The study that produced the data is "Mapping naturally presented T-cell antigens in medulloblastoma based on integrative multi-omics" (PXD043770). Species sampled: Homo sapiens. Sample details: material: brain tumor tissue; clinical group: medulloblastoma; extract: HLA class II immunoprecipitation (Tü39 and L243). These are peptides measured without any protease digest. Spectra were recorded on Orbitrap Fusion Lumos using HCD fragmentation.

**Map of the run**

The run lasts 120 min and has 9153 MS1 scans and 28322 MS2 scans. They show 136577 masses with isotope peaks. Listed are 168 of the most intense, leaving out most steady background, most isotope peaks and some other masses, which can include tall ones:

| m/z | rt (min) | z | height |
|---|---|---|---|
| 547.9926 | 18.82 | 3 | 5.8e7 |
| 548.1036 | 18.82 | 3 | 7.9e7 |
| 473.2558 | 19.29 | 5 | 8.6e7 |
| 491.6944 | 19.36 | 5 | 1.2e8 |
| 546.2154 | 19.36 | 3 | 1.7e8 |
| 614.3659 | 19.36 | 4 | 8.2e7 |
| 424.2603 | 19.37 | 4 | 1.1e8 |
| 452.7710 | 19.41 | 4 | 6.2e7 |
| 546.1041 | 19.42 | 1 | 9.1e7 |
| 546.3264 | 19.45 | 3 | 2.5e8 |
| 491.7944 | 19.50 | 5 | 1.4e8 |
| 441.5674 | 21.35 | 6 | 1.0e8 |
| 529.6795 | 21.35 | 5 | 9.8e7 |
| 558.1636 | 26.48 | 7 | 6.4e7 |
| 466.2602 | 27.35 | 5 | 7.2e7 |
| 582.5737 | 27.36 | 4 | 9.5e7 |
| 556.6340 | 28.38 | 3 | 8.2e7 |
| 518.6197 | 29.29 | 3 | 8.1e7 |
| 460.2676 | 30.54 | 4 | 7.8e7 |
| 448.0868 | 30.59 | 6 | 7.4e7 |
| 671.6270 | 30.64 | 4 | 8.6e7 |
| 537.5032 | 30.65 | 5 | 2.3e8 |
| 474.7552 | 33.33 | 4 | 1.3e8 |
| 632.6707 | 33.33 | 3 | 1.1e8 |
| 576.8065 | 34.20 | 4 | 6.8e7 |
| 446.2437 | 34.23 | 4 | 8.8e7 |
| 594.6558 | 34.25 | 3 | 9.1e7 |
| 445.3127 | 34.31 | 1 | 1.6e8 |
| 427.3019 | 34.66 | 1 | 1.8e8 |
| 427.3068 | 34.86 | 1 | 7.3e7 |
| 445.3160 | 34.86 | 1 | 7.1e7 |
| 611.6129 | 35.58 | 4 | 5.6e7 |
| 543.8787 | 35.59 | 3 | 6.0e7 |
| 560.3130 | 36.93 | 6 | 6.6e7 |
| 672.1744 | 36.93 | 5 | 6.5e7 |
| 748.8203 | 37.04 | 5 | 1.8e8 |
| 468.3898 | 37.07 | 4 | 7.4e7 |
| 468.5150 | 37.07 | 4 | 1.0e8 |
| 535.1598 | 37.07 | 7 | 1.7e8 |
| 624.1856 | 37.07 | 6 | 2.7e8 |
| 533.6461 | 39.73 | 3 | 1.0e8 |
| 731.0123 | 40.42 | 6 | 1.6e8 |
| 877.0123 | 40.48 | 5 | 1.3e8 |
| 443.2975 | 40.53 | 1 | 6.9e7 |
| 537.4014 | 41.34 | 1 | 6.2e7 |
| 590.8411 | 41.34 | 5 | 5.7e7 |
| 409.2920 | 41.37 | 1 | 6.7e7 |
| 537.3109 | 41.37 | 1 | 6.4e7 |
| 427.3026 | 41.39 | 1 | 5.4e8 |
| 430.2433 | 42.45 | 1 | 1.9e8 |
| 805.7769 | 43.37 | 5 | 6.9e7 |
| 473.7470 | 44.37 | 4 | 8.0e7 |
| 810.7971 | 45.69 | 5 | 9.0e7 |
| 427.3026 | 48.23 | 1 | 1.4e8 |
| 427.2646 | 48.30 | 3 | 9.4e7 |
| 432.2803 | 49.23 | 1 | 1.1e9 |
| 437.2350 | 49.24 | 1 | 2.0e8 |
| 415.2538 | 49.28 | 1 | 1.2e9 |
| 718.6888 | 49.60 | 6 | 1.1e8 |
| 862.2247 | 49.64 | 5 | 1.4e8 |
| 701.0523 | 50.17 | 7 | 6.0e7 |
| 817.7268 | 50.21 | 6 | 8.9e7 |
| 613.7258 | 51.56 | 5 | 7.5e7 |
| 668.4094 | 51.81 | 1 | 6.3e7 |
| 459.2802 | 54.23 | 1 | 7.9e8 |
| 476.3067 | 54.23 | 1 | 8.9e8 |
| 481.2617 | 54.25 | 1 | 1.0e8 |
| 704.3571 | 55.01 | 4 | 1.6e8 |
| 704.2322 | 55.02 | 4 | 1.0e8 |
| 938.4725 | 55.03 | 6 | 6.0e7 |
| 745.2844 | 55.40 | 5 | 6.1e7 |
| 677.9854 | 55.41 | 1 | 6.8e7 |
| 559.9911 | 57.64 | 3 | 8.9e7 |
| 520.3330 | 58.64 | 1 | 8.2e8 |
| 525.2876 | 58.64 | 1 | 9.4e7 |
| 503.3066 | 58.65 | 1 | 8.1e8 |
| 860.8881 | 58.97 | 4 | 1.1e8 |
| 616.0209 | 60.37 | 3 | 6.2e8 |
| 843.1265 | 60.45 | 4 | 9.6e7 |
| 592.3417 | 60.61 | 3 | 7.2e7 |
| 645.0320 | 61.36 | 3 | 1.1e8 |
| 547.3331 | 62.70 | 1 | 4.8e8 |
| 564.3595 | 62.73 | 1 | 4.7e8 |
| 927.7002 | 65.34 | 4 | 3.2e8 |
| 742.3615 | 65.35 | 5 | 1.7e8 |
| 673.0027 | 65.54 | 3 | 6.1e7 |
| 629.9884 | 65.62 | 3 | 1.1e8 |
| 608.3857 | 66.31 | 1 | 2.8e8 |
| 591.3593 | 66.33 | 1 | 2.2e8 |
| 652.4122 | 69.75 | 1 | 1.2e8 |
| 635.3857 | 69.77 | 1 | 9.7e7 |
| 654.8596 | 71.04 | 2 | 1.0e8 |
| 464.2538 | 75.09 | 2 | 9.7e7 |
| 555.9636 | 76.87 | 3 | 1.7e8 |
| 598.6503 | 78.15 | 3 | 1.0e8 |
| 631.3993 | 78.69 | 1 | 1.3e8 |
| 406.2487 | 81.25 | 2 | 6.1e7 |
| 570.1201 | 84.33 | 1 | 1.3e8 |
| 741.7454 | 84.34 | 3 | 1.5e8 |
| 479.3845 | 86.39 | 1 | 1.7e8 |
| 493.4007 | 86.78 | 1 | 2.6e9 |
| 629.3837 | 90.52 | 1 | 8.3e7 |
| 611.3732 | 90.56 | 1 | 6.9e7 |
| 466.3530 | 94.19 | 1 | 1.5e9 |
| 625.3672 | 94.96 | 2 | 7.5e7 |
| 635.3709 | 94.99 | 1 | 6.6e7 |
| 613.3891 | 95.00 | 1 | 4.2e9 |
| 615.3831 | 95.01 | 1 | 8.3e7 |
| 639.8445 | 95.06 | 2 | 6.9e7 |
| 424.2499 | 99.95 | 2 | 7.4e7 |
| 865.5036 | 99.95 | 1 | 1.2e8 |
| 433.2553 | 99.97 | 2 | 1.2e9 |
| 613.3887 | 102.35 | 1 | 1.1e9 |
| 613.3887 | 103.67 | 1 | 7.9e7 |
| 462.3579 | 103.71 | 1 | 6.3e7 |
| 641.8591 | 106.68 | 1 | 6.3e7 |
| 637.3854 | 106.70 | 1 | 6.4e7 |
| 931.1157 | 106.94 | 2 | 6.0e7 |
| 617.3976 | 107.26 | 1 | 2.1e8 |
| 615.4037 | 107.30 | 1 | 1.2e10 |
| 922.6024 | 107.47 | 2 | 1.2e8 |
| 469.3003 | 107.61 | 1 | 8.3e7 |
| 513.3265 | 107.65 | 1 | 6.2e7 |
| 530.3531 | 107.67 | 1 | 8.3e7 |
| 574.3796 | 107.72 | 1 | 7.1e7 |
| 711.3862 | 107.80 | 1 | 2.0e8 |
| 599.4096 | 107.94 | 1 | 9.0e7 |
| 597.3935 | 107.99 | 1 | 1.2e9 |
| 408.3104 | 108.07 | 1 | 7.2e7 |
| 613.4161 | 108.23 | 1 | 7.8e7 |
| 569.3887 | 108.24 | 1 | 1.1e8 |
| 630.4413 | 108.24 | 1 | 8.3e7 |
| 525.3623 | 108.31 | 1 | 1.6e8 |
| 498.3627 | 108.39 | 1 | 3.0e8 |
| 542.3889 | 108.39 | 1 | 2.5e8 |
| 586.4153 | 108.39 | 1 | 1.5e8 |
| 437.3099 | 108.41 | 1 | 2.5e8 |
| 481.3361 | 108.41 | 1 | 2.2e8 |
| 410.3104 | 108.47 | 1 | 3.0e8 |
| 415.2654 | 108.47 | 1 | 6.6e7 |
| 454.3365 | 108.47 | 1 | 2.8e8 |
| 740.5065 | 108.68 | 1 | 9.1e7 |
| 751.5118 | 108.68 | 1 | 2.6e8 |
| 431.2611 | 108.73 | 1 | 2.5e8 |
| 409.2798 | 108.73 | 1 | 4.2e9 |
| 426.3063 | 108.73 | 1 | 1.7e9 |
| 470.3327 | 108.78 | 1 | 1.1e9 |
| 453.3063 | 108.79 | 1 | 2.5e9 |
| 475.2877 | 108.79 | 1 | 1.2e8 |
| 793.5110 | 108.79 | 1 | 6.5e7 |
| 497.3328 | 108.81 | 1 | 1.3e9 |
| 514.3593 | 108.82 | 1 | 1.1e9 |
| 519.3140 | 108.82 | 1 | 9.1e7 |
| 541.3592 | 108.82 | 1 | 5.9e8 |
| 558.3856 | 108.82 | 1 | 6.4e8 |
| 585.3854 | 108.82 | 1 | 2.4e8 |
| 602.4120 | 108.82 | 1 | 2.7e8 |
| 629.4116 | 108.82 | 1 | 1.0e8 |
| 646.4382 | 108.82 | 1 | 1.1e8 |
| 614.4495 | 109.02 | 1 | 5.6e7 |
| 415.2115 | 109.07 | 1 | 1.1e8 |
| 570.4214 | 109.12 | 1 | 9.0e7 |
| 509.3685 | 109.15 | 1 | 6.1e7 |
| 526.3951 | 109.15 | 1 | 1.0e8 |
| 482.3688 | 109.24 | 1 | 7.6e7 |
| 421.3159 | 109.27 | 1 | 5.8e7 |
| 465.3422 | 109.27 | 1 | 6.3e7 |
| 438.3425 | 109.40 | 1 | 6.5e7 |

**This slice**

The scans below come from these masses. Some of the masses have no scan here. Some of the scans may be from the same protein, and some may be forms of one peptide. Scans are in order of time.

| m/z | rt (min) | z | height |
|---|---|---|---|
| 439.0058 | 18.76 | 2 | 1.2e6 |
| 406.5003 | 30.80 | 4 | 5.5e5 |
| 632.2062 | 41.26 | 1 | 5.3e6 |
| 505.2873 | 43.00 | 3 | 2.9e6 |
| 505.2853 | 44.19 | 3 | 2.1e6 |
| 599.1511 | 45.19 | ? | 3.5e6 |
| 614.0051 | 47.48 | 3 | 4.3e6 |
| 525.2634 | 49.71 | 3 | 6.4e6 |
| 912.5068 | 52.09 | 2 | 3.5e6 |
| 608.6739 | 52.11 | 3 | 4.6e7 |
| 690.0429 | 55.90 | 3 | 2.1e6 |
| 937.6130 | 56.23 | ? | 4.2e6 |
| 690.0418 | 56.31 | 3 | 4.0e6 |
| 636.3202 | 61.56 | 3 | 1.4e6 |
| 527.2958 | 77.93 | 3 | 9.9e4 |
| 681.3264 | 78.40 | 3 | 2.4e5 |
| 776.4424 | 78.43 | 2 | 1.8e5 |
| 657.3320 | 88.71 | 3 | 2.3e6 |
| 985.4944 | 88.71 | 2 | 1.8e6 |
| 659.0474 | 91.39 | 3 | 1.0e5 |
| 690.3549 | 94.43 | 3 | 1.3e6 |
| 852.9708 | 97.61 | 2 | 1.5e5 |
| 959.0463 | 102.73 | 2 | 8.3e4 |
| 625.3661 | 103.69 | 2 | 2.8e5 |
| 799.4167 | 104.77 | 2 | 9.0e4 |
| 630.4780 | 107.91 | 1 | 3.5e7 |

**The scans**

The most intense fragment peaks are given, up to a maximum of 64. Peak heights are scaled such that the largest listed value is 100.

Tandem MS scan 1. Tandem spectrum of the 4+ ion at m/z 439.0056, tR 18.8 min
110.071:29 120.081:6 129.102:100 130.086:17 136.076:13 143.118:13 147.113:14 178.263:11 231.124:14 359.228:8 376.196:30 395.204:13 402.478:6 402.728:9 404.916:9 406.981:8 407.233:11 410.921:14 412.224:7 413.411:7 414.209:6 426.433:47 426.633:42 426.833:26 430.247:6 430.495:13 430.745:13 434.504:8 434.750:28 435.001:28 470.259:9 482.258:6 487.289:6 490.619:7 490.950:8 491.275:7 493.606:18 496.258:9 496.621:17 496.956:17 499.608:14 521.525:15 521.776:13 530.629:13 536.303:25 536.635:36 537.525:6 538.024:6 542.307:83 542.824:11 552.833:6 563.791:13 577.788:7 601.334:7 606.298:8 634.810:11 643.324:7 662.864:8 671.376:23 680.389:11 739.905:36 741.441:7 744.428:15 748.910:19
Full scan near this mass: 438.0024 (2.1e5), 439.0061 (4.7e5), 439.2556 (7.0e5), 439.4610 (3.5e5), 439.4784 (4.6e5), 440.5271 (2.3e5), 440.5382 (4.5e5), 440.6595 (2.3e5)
Peak annotations: 147.113 is y1+, 410.921 is y10+++, 744.428 is y12++, 496.621 is y12+++, 542.307 is y13+++, 406.981 is y13++++, 739.905 is b12++, 493.606 is b12+++, 536.303 is b13+++, 129.102 is y1-H2O+, 130.086 is y1-NH3+, 434.504 is precursor-H2O++++, 434.750 is precursor-NH3++++, 110.071 is imm(H), 407.233 is y13++++ isotope, 435.001 is precursor-NH3++++ isotope, 496.956 is y12+++ isotope, 536.635 is b13+++ isotope
Possible peptides:
* KHQEIRAMRSQLKK | 80%
Source protein: Spectrin alpha chain, non-erythrocytic 1 (SPTAN1, Q13813), if the peptide is right

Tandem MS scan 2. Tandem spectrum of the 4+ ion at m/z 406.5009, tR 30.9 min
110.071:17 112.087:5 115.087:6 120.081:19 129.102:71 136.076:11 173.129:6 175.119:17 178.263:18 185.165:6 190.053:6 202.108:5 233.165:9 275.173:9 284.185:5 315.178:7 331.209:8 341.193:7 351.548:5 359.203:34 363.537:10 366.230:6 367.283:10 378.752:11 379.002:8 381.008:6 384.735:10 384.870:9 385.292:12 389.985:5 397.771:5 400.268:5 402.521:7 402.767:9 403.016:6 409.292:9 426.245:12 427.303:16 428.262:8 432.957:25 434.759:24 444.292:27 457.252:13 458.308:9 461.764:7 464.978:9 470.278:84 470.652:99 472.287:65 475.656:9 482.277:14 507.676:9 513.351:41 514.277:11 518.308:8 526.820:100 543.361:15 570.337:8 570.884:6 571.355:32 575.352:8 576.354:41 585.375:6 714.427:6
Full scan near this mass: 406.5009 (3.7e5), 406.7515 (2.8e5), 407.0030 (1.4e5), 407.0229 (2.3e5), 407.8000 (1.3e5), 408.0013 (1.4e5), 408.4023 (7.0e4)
Peak annotations: 175.119 is y1+, 575.352 is y5+, 366.230 is y6++, 434.759 is y7++, 470.278 is y8++, 526.820 is y9++, 351.548 is y9+++, 576.354 is y10++, 359.203 is b3+, 472.287 is b4+, 571.355 is b5+, 714.427 is y6-NH3+, 426.245 is y7-NH3++, 461.764 is y8-NH3++, 518.308 is y9-NH3++, 341.193 is b3-H2O+, 331.209 is a3+, 444.292 is a4+, 543.361 is a5+, 110.071 is imm(H), 112.087 is imm(R-NH3)
Possible peptides:
* RTTIVIAHRLSTVR | 99%
Source protein: Phosphatidylcholine translocator ABCB4 (ABCB4, P21439) (or a close relative)

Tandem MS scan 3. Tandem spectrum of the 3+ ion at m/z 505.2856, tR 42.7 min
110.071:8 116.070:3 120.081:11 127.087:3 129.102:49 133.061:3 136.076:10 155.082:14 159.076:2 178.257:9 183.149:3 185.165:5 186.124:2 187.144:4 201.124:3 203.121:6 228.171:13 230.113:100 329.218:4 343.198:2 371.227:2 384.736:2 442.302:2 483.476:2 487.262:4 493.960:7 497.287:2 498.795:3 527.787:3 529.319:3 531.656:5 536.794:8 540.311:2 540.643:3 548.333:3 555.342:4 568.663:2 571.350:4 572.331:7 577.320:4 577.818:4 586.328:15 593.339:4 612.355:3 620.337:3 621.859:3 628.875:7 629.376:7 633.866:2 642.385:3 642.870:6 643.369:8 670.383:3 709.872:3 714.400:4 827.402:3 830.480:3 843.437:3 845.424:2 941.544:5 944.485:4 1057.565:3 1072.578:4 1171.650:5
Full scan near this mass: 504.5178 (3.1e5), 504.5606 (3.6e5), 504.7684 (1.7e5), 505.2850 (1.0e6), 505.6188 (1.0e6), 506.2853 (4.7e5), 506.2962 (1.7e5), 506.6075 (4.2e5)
Peak annotations: 133.061 is y2+, 230.113 is y3+, 343.198 is y4+, 228.171 is b2+, 329.218 is b3+, 442.302 is b4+, 571.350 is b5+, 642.385 is b6+, 941.544 is b9+, 1072.578 is b10+, 536.794 is b10++, 1171.650 is b11+, 586.328 is b11++, 642.870 is b12++, 527.787 is b10-H2O++, 577.320 is b11-H2O++, 577.818 is b11-NH3++, 633.866 is b12-H2O++, 127.087 is int(PG-CO), 155.082 is int(PG), 186.124 is int(GK), 643.369 is b12++ isotope
Possible peptides:
* VKTIEANGKMVIPGG | 99%
Source protein: Dihydropyrimidinase-related protein 3 (DPYSL3, Q14195)

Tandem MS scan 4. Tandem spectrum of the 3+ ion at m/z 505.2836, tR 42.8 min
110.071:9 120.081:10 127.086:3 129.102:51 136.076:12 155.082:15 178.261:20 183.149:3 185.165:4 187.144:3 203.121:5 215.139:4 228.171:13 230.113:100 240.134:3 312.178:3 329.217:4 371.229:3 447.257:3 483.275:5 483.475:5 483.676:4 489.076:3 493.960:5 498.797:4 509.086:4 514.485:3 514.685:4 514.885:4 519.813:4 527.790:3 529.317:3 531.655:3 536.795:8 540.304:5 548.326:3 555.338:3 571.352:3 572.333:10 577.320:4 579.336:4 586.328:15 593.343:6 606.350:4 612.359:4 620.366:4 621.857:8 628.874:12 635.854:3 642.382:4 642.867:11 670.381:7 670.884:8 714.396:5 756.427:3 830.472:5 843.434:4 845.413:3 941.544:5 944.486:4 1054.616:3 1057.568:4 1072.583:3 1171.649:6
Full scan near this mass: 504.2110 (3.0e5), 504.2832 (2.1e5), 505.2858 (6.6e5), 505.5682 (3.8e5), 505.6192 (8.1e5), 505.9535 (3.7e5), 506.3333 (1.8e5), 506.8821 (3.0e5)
The same precursor as scan 3 and at about the same time. Recurring here: that scan's b6+, b9+, b10+, b10++, b11+, b11++, b12++ and y3+.
Peak annotations: 230.113 is y3+, 228.171 is b2+, 329.217 is b3+, 642.382 is b6+, 756.427 is b7+, 941.544 is b9+, 1072.583 is b10+, 536.795 is b10++, 1171.649 is b11+, 586.328 is b11++, 642.867 is b12++, 527.790 is b10-H2O++, 577.320 is b11-H2O++
Possible peptides:
* VKTIEANGKMVIPGG | 99%
Source protein: Dihydropyrimidinase-related protein 3 (DPYSL3, Q14195)

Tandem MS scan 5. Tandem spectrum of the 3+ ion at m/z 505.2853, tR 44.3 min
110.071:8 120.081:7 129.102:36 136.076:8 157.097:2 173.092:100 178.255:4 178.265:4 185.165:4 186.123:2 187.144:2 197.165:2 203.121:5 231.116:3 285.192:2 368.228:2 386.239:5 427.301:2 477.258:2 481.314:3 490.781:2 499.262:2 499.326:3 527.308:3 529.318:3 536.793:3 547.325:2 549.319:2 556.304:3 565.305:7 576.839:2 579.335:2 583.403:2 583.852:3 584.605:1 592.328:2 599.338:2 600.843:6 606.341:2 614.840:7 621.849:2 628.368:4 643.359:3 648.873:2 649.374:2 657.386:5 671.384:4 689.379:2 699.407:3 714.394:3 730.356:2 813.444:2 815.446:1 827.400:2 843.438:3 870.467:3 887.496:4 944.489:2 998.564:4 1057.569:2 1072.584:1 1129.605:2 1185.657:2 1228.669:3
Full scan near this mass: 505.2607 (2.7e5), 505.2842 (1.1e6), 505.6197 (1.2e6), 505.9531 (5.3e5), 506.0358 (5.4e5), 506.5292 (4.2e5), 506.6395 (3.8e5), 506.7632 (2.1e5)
Peak annotations: 173.092 is y2+, 815.446 is y8+, 157.097 is b2+, 285.192 is b3+, 386.239 is b4+, 499.326 is b5+, 628.368 is b6+, 699.407 is b7+, 813.444 is b8+, 870.467 is b9+, 998.564 is b10+, 1129.605 is b11+, 565.305 is b11++, 1228.669 is b12+, 614.840 is b12++, 671.384 is b13++, 499.262 is y10-H2O++, 368.228 is b4-H2O+, 481.314 is b5-H2O+, 490.781 is b10-H2O++, 556.304 is b11-H2O++, 129.102 is a2+, 186.123 is int(GK), 203.121 is int(MV-CO), 231.116 is int(MV)
Possible peptides:
* GVKTIEANGKMVIPG | 99%
Source protein: Dihydropyrimidinase-related protein 3 (DPYSL3, Q14195)

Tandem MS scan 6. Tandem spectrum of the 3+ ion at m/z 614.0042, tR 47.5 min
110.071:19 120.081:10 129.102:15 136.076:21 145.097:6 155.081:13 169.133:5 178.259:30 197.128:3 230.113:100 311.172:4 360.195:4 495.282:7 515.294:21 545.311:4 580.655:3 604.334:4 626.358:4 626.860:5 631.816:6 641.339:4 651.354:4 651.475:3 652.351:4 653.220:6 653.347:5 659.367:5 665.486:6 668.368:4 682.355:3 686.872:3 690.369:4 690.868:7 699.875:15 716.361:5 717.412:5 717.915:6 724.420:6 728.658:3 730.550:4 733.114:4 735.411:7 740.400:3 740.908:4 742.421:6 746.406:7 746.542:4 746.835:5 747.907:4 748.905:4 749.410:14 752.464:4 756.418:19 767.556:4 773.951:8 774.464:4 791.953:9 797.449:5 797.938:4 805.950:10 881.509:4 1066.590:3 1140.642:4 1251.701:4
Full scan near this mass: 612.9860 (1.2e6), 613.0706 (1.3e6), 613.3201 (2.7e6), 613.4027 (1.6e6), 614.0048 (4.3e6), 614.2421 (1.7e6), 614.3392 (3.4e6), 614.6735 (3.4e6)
Compared with scan 3, the neutral mass is about 326.16 Da heavier. The peaks in common include that scan's y3+. Moved by the same mass, divided by the ion's charge: scan 3's b10++ to 699.875 (b14++ here), b11++ to 749.410 (b15++ here), b12++ to 805.950 (b16++ here).
Peak annotations: 230.113 is y3+, 197.128 is b2+, 311.172 is b4+, 752.464 is b8+, 881.509 is b9+, 1066.590 is b11+, 1251.701 is b13+, 626.358 is b13++, 699.875 is b14++, 749.410 is b15++, 805.950 is b16++, 756.418 is y15-H2O++, 690.868 is b14-H2O++, 740.400 is b15-H2O++, 169.133 is a2+, 360.195 is int(M[Oxidation]VI), 626.860 is b13++ isotope, 740.908 is b15-H2O++ isotope
Possible peptides:
* VPGGVKTIEANGKM[Oxidation]VIPGG | 99%
Source protein: Dihydropyrimidinase-related protein 3 (DPYSL3, Q14195)

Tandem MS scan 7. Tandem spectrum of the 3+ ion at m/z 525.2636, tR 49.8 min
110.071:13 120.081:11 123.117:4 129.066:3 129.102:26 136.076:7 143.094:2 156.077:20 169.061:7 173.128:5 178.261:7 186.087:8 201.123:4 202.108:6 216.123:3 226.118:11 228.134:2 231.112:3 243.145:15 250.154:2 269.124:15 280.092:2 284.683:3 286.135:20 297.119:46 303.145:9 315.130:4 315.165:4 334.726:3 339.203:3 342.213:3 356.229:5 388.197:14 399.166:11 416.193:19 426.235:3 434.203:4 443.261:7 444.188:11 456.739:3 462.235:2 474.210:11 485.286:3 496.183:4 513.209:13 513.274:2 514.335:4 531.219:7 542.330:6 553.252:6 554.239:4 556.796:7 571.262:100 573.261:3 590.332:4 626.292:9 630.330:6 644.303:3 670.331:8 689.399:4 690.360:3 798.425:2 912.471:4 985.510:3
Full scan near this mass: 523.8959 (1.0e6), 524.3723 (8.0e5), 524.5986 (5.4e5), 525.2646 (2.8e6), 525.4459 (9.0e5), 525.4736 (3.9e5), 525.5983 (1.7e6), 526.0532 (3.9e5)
Peak annotations: 156.077 is y1+, 303.145 is y2+, 474.210 is y4+, 571.262 is y5+, 286.135 is y5++, 670.331 is y6+, 798.425 is y7+, 912.471 is y8+, 456.739 is y8++, 556.796 is y10++, 630.330 is y11++, 315.130 is b3+, 554.239 is y5-NH3+, 169.061 is b2-H2O+, 297.119 is b3-H2O+, 444.188 is b4-H2O+, 531.219 is b5-H2O+, 644.303 is b6-H2O+, 985.510 is b9-H2O+, 173.128 is int(SI-CO), 186.087 is int(GQ), 201.123 is int(SI), 228.134 is int(IN), 243.145 is int(NK), 269.124 is int(PGN), 315.165 is int(SIN), 342.213 is int(NKV), 356.229 is int(INK), 416.193 is int(PGNF), 443.261 is int(SINK), 462.235 is int(FSIN), 110.071 is imm(H), 120.081 is imm(F)
Possible peptides:
* EGQFSINKVPGNFH | 99%
Source protein: Endoplasmic reticulum-Golgi intermediate compartment protein 1 (ERGIC1, Q969X5)

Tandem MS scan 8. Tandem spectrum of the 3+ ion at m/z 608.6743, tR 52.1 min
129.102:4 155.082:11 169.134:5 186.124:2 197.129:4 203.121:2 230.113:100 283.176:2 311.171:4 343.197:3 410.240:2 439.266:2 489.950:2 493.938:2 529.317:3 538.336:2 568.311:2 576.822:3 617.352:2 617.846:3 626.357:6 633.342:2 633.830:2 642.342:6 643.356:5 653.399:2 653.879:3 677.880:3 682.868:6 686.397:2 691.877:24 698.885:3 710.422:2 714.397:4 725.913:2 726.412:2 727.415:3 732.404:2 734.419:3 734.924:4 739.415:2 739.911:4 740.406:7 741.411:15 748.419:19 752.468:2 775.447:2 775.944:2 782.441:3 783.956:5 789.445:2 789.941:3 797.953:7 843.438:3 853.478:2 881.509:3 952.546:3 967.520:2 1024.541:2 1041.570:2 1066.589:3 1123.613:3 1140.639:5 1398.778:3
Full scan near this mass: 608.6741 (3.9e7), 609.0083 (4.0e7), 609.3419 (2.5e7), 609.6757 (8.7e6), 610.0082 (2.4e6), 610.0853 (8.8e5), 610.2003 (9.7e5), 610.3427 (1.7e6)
Compared with scan 6, the neutral mass is about 15.99 Da lighter. Recurring here: that scan's b2+, b4+, b8+, b9+, b11+, b13++ and y3+. Moved by the same mass, divided by the ion's charge: scan 6's b14++ to 691.877, b15++ to 741.411, b16++ to 797.953.
Peak annotations: 230.113 is y3+, 343.197 is y4+, 197.129 is b2+, 311.171 is b4+, 410.240 is b5+, 538.336 is b6+, 752.468 is b8+, 881.509 is b9+, 952.546 is b10+, 1066.589 is b11+, 1123.613 is b12+, 626.357 is b13++, 691.877 is b14++, 741.411 is b15++, 797.953 is b16++, 698.885 is y14-H2O++, 748.419 is y15-H2O++, 617.352 is b13-H2O++, 617.846 is b13-NH3++, 682.868 is b14-H2O++, 732.404 is b15-H2O++, 789.445 is b16-NH3++, 169.134 is a2+, 283.176 is a4+, 155.082 is int(PG), 186.124 is int(GK), 439.266 is int(PGGVK), 789.941 is b16-NH3++ isotope
Possible peptides:
* VPGGVKTIEANGKMVIPGG | 99%
Source protein: Dihydropyrimidinase-related protein 3 (DPYSL3, Q14195)

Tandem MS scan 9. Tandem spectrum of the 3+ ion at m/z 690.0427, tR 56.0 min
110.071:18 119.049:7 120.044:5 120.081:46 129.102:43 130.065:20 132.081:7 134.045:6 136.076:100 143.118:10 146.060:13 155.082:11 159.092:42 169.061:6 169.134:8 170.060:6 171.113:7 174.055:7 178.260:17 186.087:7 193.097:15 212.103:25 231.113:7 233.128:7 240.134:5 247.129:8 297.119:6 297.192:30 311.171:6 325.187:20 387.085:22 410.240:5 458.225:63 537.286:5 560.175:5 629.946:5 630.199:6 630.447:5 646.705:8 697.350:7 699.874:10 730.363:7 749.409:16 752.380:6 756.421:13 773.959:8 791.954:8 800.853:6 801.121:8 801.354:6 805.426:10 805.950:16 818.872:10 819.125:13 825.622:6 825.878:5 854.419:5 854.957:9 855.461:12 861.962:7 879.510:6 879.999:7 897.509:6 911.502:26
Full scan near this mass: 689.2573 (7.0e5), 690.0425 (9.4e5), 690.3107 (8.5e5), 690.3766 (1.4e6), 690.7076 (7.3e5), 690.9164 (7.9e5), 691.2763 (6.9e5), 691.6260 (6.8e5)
Against scan 6, the neutral mass is about 228.12 Da heavier. Recurring here: that scan's b4+, b14++, b15++ and b16++. Moved by the same mass: scan 6's y3+ to 458.225 (y5+ here).
Peak annotations: 134.045 is y1+, 247.129 is y2+, 458.225 is y5+, 311.171 is b4+, 410.240 is b5+, 699.874 is b14++, 749.409 is b15++, 805.950 is b16++, 911.502 is b19++, 169.134 is a2+
Possible peptides:
* VPGGVKTIEANGKM[Oxidation]VIPGGID | 90%
Source protein: Dihydropyrimidinase-related protein 3 (DPYSL3, Q14195)

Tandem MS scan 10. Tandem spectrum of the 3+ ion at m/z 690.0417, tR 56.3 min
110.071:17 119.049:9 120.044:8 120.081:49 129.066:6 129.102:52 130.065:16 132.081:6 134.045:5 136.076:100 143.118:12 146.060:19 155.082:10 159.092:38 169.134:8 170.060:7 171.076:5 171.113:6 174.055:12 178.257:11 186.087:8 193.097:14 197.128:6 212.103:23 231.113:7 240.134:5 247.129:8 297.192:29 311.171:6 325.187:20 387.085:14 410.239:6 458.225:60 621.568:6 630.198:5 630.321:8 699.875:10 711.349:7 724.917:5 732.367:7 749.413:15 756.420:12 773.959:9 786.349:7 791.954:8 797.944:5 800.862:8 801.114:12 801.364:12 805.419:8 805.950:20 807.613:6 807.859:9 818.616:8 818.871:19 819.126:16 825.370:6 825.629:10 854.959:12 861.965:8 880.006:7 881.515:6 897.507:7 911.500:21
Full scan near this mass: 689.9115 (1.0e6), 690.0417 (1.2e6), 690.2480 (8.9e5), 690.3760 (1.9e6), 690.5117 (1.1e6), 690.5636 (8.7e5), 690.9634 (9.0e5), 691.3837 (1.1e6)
Same precursor as scan 9 and at about the same time. The peaks in common include scan 9's b5+, b14++, b15++, b16++, b19++, y1+, y2+ and y5+.
Peak annotations: 134.045 is y1+, 247.129 is y2+, 458.225 is y5+, 197.128 is b2+, 311.171 is b4+, 410.239 is b5+, 881.515 is b9+, 699.875 is b14++, 749.413 is b15++, 805.950 is b16++, 911.500 is b19++, 169.134 is a2+
Possible peptides:
* VPGGVKTIEANGKM[Oxidation]VIPGGID | 90%
Source protein: Dihydropyrimidinase-related protein 3 (DPYSL3, Q14195)

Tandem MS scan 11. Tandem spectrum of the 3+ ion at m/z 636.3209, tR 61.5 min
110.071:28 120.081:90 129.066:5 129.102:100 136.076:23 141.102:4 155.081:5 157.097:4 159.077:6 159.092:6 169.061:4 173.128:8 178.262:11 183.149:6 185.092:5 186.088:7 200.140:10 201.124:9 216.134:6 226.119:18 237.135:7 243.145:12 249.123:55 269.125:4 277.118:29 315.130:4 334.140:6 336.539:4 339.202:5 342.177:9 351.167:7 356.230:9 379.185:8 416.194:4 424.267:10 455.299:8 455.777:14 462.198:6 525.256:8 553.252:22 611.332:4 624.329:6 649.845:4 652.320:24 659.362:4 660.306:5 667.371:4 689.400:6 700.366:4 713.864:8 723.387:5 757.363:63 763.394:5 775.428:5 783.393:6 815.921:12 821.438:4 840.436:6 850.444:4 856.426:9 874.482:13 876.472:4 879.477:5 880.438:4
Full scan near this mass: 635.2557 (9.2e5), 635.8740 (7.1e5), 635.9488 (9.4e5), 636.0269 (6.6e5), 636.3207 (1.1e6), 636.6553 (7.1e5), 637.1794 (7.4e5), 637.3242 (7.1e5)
Peak annotations: 342.177 is y3+, 660.306 is y6+, 757.363 is y7+, 379.185 is y7++, 856.426 is y8+, 649.845 is y12++, 723.387 is y13++, 815.921 is y15++, 880.438 is y16++, 277.118 is b2+, 334.140 is b3+, 462.198 is b4+, 624.329 is b11++, 783.393 is b14++, 249.123 is a2+, 155.081 is int(PG), 173.128 is int(SI-CO), 186.088 is int(GQ), 201.124 is int(SI), 237.135 is int(HV), 243.145 is int(NK), 269.125 is int(PGN), 315.130 is int(EGQ), 356.230 is int(INK), 416.194 is int(PGNF), 455.299 is int(INKV), 553.252 is int(PGNFH), 652.320 is int(PGNFHV), 110.071 is imm(H), 120.081 is imm(F)
Possible peptides:
* FEGQFSINKVPGNFHVS | 99%
Source protein: Endoplasmic reticulum-Golgi intermediate compartment protein 1 (ERGIC1, Q969X5)

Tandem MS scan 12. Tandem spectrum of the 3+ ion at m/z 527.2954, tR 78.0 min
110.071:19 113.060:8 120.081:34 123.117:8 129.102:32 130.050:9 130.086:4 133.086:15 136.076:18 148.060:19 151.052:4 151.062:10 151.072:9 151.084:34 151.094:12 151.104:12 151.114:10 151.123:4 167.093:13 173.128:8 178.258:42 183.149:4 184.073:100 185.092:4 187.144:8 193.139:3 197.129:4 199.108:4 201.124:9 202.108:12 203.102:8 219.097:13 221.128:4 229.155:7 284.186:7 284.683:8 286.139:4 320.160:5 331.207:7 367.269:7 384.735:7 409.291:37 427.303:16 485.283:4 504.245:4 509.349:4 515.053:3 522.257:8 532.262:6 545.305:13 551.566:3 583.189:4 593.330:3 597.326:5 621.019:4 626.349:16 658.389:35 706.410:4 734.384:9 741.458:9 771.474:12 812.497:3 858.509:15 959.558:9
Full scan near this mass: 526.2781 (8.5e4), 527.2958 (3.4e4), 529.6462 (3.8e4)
Peak annotations: 148.060 is y1+, 219.097 is y2+, 545.305 is y5+, 658.389 is y6+, 771.474 is y7+, 858.509 is y8+, 959.558 is y9+, 203.102 is b2+, 522.257 is b5+, 130.050 is y1-H2O+, 185.092 is b2-H2O+, 286.139 is b3-H2O+, 504.245 is b5-H2O+, 320.160 is int(TFA), 120.081 is imm(F)
Possible peptides:
* TTTFAVTSILRVAAE | 99%
Source protein: Immunoglobulin heavy constant alpha 1 (IGHA1, P01876)

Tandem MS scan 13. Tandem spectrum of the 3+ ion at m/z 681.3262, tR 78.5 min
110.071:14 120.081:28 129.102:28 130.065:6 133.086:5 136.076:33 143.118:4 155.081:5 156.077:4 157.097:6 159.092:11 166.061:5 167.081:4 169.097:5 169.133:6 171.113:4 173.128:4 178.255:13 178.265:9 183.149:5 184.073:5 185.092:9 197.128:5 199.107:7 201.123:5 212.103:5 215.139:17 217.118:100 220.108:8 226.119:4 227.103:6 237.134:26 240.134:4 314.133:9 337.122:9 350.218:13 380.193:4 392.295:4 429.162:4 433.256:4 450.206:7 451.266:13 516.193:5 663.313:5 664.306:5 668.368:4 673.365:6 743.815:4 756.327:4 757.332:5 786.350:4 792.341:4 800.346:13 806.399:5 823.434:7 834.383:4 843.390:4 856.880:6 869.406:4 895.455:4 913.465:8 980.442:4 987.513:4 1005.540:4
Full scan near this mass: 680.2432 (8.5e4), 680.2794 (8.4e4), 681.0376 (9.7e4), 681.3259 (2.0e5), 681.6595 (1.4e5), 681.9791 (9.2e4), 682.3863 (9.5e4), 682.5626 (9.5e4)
Peak annotations: 217.118 is y2+, 185.092 is b2+, 314.133 is b3+, 516.193 is b5+, 800.346 is b14++, 856.880 is b15++, 199.107 is y2-H2O+, 167.081 is b2-H2O+, 157.097 is a2+, 429.162 is int(PESD), 110.071 is imm(H), 120.081 is imm(F), 159.092 is imm(W)
Possible peptides:
* SPESDSIQWFHNGNLIPT | 90%
Source protein: Low affinity immunoglobulin gamma Fc region receptor II-a (FCGR2A, P12318) (or a close relative)

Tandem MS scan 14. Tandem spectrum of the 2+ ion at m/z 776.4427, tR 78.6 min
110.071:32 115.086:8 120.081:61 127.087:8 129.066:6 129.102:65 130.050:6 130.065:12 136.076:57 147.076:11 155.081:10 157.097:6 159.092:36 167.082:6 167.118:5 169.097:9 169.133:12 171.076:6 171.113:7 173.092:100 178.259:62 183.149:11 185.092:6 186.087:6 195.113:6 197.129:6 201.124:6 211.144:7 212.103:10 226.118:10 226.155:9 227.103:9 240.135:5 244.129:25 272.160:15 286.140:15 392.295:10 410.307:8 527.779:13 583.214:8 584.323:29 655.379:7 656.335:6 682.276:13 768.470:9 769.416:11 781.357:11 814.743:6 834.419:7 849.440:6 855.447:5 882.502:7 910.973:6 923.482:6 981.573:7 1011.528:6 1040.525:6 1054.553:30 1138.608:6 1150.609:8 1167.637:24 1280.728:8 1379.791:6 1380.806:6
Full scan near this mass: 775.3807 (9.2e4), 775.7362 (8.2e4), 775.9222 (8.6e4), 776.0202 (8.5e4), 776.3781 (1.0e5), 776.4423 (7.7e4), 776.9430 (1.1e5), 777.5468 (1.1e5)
Peak annotations: 173.092 is y2+, 272.160 is y3+, 286.140 is b3+, 655.379 is b6+, 1054.553 is b10+, 527.779 is b10++, 1167.637 is b11+, 584.323 is b11++, 1280.728 is b12+, 1379.791 is b13+, 155.081 is y2-H2O+, 923.482 is b9-NH3+, 1150.609 is b11-NH3+
Possible peptides:
* DGLIKQIGDNLIVPG | 99%
Source protein: Dihydropyrimidinase-related protein 3 (DPYSL3, Q14195)

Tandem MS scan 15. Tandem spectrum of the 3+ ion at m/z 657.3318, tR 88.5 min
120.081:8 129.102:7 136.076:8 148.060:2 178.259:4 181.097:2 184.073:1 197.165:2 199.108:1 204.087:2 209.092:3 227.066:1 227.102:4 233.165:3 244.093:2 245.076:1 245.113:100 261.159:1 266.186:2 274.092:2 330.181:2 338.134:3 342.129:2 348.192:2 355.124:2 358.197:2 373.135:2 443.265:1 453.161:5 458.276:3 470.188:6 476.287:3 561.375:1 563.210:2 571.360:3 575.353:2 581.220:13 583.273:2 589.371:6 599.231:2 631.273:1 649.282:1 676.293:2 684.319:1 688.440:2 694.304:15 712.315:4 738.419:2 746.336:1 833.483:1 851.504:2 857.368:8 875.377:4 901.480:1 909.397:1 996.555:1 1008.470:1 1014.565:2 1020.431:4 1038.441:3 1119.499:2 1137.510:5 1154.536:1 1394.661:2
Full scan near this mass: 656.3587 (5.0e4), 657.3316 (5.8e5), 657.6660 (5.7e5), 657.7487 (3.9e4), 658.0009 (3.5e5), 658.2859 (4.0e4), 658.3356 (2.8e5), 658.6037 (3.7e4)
Peak annotations: 148.060 is y1+, 245.113 is y2+, 358.197 is y3+, 833.483 is y7+, 227.102 is b2+, 599.231 is b5+, 712.315 is b6+, 875.377 is b7+, 1038.441 is b8+, 1137.510 is b9+, 209.092 is b2-H2O+, 338.134 is b3-H2O+, 453.161 is b4-H2O+, 581.220 is b5-H2O+, 694.304 is b6-H2O+, 857.368 is b7-H2O+, 1020.431 is b8-H2O+, 1119.499 is b9-H2O+, 1394.661 is b11-H2O+, 199.108 is a2+, 684.319 is a6+, 227.066 is int(ED-H2O), 233.165 is int(FL-CO), 244.093 is int(DQ), 245.076 is int(ED), 261.159 is int(FL), 330.181 is int(FLS-H2O), 342.129 is int(PED), 348.192 is int(FLS), 355.124 is int(EDQ-H2O), 373.135 is int(EDQ), 470.188 is int(PEDQ), 476.287 is int(KFLS), 583.273 is int(PEDQL), 746.336 is int(PEDQLY), 120.081 is imm(F), 136.076 is imm(Y)
Possible peptides:
* EPEDQLYYVKFLSLPE | 99%
Source protein: Probable serine carboxypeptidase CPVL (CPVL, Q9H3G5)

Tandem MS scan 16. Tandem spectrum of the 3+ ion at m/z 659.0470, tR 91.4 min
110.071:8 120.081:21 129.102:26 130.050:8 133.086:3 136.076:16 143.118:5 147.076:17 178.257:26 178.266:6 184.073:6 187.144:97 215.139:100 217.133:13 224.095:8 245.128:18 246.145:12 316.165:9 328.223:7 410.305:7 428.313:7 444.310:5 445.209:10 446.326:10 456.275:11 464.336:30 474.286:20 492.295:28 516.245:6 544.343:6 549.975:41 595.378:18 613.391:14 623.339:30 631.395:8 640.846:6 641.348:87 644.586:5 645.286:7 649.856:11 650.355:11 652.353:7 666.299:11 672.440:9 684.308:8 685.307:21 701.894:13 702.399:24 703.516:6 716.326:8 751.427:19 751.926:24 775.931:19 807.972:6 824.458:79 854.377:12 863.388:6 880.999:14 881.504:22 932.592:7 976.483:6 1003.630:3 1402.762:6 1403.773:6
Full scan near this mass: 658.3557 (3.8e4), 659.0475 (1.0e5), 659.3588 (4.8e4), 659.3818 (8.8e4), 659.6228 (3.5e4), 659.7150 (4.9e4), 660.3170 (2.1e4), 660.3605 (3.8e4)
Peak annotations: 147.076 is y1+, 246.145 is y2+, 544.343 is y5+, 672.440 is y6+, 932.592 is y8+, 1003.630 is y9+, 702.399 is y13++, 775.931 is y14++, 824.458 is y15++, 549.975 is y15+++, 880.999 is y16++, 215.139 is b2+, 328.223 is b3+, 130.050 is y1-NH3+, 187.144 is a2+, 316.165 is int(PFA), 445.209 is int(PFAE), 516.245 is int(PFAEA), 645.286 is int(PFAEAE), 120.081 is imm(F), 881.504 is y16++ isotope
Possible peptides:
* TLLPFAEAEAFLKKAVVQ | 99%
Source protein: MAP7 domain-containing protein 1 (MAP7D1, Q3KQU3)

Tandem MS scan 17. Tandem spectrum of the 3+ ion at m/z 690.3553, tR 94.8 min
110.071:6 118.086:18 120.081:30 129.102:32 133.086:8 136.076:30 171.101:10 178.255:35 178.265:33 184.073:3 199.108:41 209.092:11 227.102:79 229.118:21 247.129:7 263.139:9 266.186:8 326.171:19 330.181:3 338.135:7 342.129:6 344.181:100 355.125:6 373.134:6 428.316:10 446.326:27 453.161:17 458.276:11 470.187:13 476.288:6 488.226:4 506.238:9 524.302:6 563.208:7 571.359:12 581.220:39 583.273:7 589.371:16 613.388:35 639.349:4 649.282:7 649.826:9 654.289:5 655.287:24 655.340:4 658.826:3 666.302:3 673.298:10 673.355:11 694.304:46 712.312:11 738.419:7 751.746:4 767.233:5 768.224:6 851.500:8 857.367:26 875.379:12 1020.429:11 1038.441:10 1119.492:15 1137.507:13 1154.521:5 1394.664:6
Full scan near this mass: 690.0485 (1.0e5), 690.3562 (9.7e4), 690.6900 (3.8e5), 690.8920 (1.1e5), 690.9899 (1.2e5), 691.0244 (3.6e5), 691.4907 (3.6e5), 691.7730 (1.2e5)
Against scan 15, the neutral mass is about 99.07 Da heavier. Recurring here: scan 15's b2+, b6+, b7+, b8+ and b9+. Shifted by that mass: that scan's y1+ to 247.129 (y2+ here), y2+ to 344.181 (y3+ here).
Peak annotations: 118.086 is y1+, 247.129 is y2+, 344.181 is y3+, 227.102 is b2+, 712.312 is b6+, 875.379 is b7+, 1038.441 is b8+, 1137.507 is b9+, 229.118 is y2-H2O+, 326.171 is y3-H2O+, 209.092 is b2-H2O+, 338.135 is b3-H2O+, 453.161 is b4-H2O+, 581.220 is b5-H2O+, 694.304 is b6-H2O+, 857.367 is b7-H2O+, 1020.429 is b8-H2O+, 1119.492 is b9-H2O+, 1394.664 is b11-H2O+, 199.108 is a2+, 263.139 is int(YV), 342.129 is int(PED), 355.125 is int(EDQ-H2O), 373.134 is int(EDQ), 470.187 is int(PEDQ), 476.288 is int(KFLS), 583.273 is int(PEDQL), 120.081 is imm(F), 136.076 is imm(Y)
Possible peptides:
* EPEDQLYYVKFLSLPEV | 99%
Source protein: Probable serine carboxypeptidase CPVL (CPVL, Q9H3G5)

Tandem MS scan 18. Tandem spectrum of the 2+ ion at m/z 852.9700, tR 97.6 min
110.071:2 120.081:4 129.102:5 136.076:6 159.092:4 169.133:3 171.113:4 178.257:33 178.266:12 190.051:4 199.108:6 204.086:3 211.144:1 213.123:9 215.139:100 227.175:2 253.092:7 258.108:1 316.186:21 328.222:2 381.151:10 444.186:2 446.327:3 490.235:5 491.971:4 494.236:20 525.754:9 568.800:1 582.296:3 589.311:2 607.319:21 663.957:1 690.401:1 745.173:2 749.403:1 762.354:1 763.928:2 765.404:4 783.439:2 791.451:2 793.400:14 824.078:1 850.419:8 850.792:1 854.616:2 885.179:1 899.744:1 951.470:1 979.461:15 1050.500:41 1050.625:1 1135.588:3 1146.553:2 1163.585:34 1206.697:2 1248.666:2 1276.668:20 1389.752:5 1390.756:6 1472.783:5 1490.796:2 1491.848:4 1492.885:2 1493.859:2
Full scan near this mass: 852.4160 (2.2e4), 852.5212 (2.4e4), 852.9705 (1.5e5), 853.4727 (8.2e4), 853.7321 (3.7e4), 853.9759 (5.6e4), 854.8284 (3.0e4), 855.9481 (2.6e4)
Peak annotations: 215.139 is y2+, 316.186 is y3+, 253.092 is b2+, 381.151 is b3+, 494.236 is b4+, 607.319 is b5+, 793.400 is b6+, 850.419 is b7+, 979.461 is b8+, 490.235 is b8++, 1050.500 is b9+, 525.754 is b9++, 1163.585 is b10+, 582.296 is b10++, 1276.668 is b11+, 1389.752 is b12+, 1490.796 is b13+, 589.311 is b5-H2O+, 1146.553 is b10-NH3+, 1472.783 is b13-H2O+, 765.404 is a6+, 951.470 is a8+, 1135.588 is a10+, 1248.666 is a11+, 171.113 is int(TP-CO), 199.108 is int(TP), 227.175 is int(LL), 258.108 is int(GEA), 328.222 is int(LIT), 444.186 is int(WGEA), 110.071 is imm(H), 159.092 is imm(W), 1390.756 is b12+ isotope
Possible peptides:
* DHQLLWGEALLITPV | 99%
Source protein: Lysosomal alpha-glucosidase (GAA, P10253)

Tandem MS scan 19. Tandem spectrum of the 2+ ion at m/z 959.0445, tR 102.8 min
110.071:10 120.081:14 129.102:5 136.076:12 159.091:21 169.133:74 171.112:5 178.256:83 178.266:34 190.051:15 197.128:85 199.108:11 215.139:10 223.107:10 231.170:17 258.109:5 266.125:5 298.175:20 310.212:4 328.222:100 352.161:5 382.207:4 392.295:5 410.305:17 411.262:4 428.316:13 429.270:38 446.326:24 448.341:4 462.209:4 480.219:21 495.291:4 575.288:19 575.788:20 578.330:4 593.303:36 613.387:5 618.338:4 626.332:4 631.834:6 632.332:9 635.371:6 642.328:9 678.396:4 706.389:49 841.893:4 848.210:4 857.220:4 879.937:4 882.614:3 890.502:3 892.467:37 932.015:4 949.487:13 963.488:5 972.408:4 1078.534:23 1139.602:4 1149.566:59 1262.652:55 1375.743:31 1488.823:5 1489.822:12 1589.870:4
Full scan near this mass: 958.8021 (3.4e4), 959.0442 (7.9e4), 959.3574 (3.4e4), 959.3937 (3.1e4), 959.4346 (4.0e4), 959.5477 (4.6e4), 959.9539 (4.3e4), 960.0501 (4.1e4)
Compared with scan 18, the neutral mass is about 212.15 Da heavier. Shifted by that mass, divided by the ion's charge: scan 18's b3+ to 593.303 (b5+ here), b4+ to 706.389 (b6+ here), b9+ to 1262.652 (b11+ here), b9++ to 631.834 (b11++ here), b10+ to 1375.743 (b12+ here).
Peak annotations: 231.170 is y2+, 328.222 is y3+, 429.270 is y4+, 352.161 is b3+, 480.219 is b4+, 593.303 is b5+, 706.389 is b6+, 892.467 is b7+, 949.487 is b8+, 1078.534 is b9+, 1149.566 is b10+, 575.288 is b10++, 1262.652 is b11+, 631.834 is b11++, 1375.743 is b12+, 1488.823 is b13+, 1589.870 is b14+, 310.212 is y3-H2O+, 411.262 is y4-H2O+, 462.209 is b4-H2O+, 678.396 is a6+, 169.133 is int(PV-CO), 171.112 is int(TP-CO), 197.128 is int(PV), 199.108 is int(TP), 215.139 is int(IT), 258.109 is int(GEA), 266.125 is int(HQ), 298.175 is int(TPV), 110.071 is imm(H), 159.091 is imm(W), 575.788 is b10++ isotope
Possible peptides:
* VDHQLLWGEALLITPVL | 99%
Source protein: Lysosomal alpha-glucosidase (GAA, P10253)

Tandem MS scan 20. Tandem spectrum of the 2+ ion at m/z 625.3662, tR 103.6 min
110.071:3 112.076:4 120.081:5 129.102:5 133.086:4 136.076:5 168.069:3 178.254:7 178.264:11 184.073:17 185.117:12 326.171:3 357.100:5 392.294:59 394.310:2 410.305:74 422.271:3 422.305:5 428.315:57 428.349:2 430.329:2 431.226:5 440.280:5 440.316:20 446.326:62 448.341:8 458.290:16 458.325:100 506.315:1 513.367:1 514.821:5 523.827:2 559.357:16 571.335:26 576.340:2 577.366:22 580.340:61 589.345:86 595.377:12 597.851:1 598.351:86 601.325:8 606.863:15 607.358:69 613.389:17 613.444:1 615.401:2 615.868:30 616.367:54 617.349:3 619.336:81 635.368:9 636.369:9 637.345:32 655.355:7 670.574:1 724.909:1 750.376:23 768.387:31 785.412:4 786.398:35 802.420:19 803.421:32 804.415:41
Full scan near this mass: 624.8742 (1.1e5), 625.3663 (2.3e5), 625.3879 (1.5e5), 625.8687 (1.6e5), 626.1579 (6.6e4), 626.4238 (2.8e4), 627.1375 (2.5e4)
Peak annotations: no assignments
Possible peptides: unknown

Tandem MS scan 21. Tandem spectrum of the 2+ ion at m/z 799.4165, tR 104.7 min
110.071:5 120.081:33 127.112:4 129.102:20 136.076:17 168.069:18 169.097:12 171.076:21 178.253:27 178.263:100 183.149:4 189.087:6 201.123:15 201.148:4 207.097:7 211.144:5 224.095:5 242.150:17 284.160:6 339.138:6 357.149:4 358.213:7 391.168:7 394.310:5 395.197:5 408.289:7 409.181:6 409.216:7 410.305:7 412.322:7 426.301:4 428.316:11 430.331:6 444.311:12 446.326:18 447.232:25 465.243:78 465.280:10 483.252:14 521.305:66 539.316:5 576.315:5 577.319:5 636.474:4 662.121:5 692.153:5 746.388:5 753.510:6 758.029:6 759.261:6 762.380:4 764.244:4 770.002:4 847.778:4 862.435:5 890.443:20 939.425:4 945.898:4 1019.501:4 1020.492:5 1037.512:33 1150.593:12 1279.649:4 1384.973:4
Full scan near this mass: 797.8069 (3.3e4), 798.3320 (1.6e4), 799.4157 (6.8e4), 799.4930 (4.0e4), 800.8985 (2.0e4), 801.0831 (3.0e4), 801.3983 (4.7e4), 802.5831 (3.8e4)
Peak annotations: 207.097 is y2+, 169.097 is b2+, 576.315 is b5+, 762.380 is b7+, 890.443 is b8+, 1037.512 is b9+, 1150.593 is b10+, 189.087 is y2-H2O+, 1019.501 is b9-H2O+, 1020.492 is b9-NH3+, 120.081 is imm(F)
Possible peptides:
* APLFFADQFLQLST | 99%
Source protein: Lysosomal alpha-glucosidase (GAA, P10253)

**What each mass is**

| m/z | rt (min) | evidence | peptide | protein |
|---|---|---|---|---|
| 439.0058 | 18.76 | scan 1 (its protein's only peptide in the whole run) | KHQEIRAMRSQLKK (uncertain) | SPTAN1, if the peptide is right (rests on one peptide) |
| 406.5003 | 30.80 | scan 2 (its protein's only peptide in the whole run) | RTTIVIAHRLSTVR | ABCB4 (or a close relative) (rests on one peptide) |
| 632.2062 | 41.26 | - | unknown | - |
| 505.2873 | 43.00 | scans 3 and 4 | VKTIEANGKMVIPGG | DPYSL3 |
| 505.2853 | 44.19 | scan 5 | GVKTIEANGKMVIPG | DPYSL3 |
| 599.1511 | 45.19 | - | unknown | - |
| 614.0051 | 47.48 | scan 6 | VPGGVKTIEANGKM[Oxidation]VIPGG | DPYSL3 |
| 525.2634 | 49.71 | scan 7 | EGQFSINKVPGNFH | ERGIC1 |
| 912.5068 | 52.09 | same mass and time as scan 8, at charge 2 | VPGGVKTIEANGKMVIPGG | DPYSL3 |
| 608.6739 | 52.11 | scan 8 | VPGGVKTIEANGKMVIPGG | DPYSL3 |
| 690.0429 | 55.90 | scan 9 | VPGGVKTIEANGKM[Oxidation]VIPGGID | DPYSL3 |
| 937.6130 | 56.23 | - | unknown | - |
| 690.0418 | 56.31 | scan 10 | VPGGVKTIEANGKM[Oxidation]VIPGGID | DPYSL3 |
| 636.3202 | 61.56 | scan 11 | FEGQFSINKVPGNFHVS | ERGIC1 |
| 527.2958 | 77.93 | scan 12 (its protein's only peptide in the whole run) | TTTFAVTSILRVAAE | IGHA1 (rests on one peptide) |
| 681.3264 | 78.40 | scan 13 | SPESDSIQWFHNGNLIPT | FCGR2A (or a close relative) |
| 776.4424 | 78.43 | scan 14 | DGLIKQIGDNLIVPG | DPYSL3 |
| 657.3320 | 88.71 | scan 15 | EPEDQLYYVKFLSLPE | CPVL |
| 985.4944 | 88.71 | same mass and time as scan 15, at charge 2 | EPEDQLYYVKFLSLPE | CPVL |
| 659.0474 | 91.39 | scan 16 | TLLPFAEAEAFLKKAVVQ | MAP7D1 |
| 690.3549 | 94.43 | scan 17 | EPEDQLYYVKFLSLPEV | CPVL |
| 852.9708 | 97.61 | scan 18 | DHQLLWGEALLITPV | GAA |
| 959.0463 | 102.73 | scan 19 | VDHQLLWGEALLITPVL | GAA |
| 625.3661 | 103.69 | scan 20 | unknown | - |
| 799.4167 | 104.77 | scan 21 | APLFFADQFLQLST | GAA |
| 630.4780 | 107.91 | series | probably a PEG-type polymer or detergent, one of a series 44.026 Da apart in neutral mass | - |

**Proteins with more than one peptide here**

- Scans 3, 4, 5, 6, 8, 9, 10 and 14: 5 peptides of Dihydropyrimidinase-related protein 3 (DPYSL3, Q14195). These scans cover residues 39-71 of its 570 residues.
- Scans 7 and 11: 2 peptides of Endoplasmic reticulum-Golgi intermediate compartment protein 1 (ERGIC1, Q969X5). These scans cover residues 117-133 of its 290 residues.
- Scans 15 and 17: 2 peptides of Probable serine carboxypeptidase CPVL (CPVL, Q9H3G5). These scans cover residues 322-338 of its 476 residues.
- Scans 18, 19 and 21: 3 peptides of Lysosomal alpha-glucosidase (GAA, P10253). These scans cover residues 237-250 and 740-756 of its 952 residues.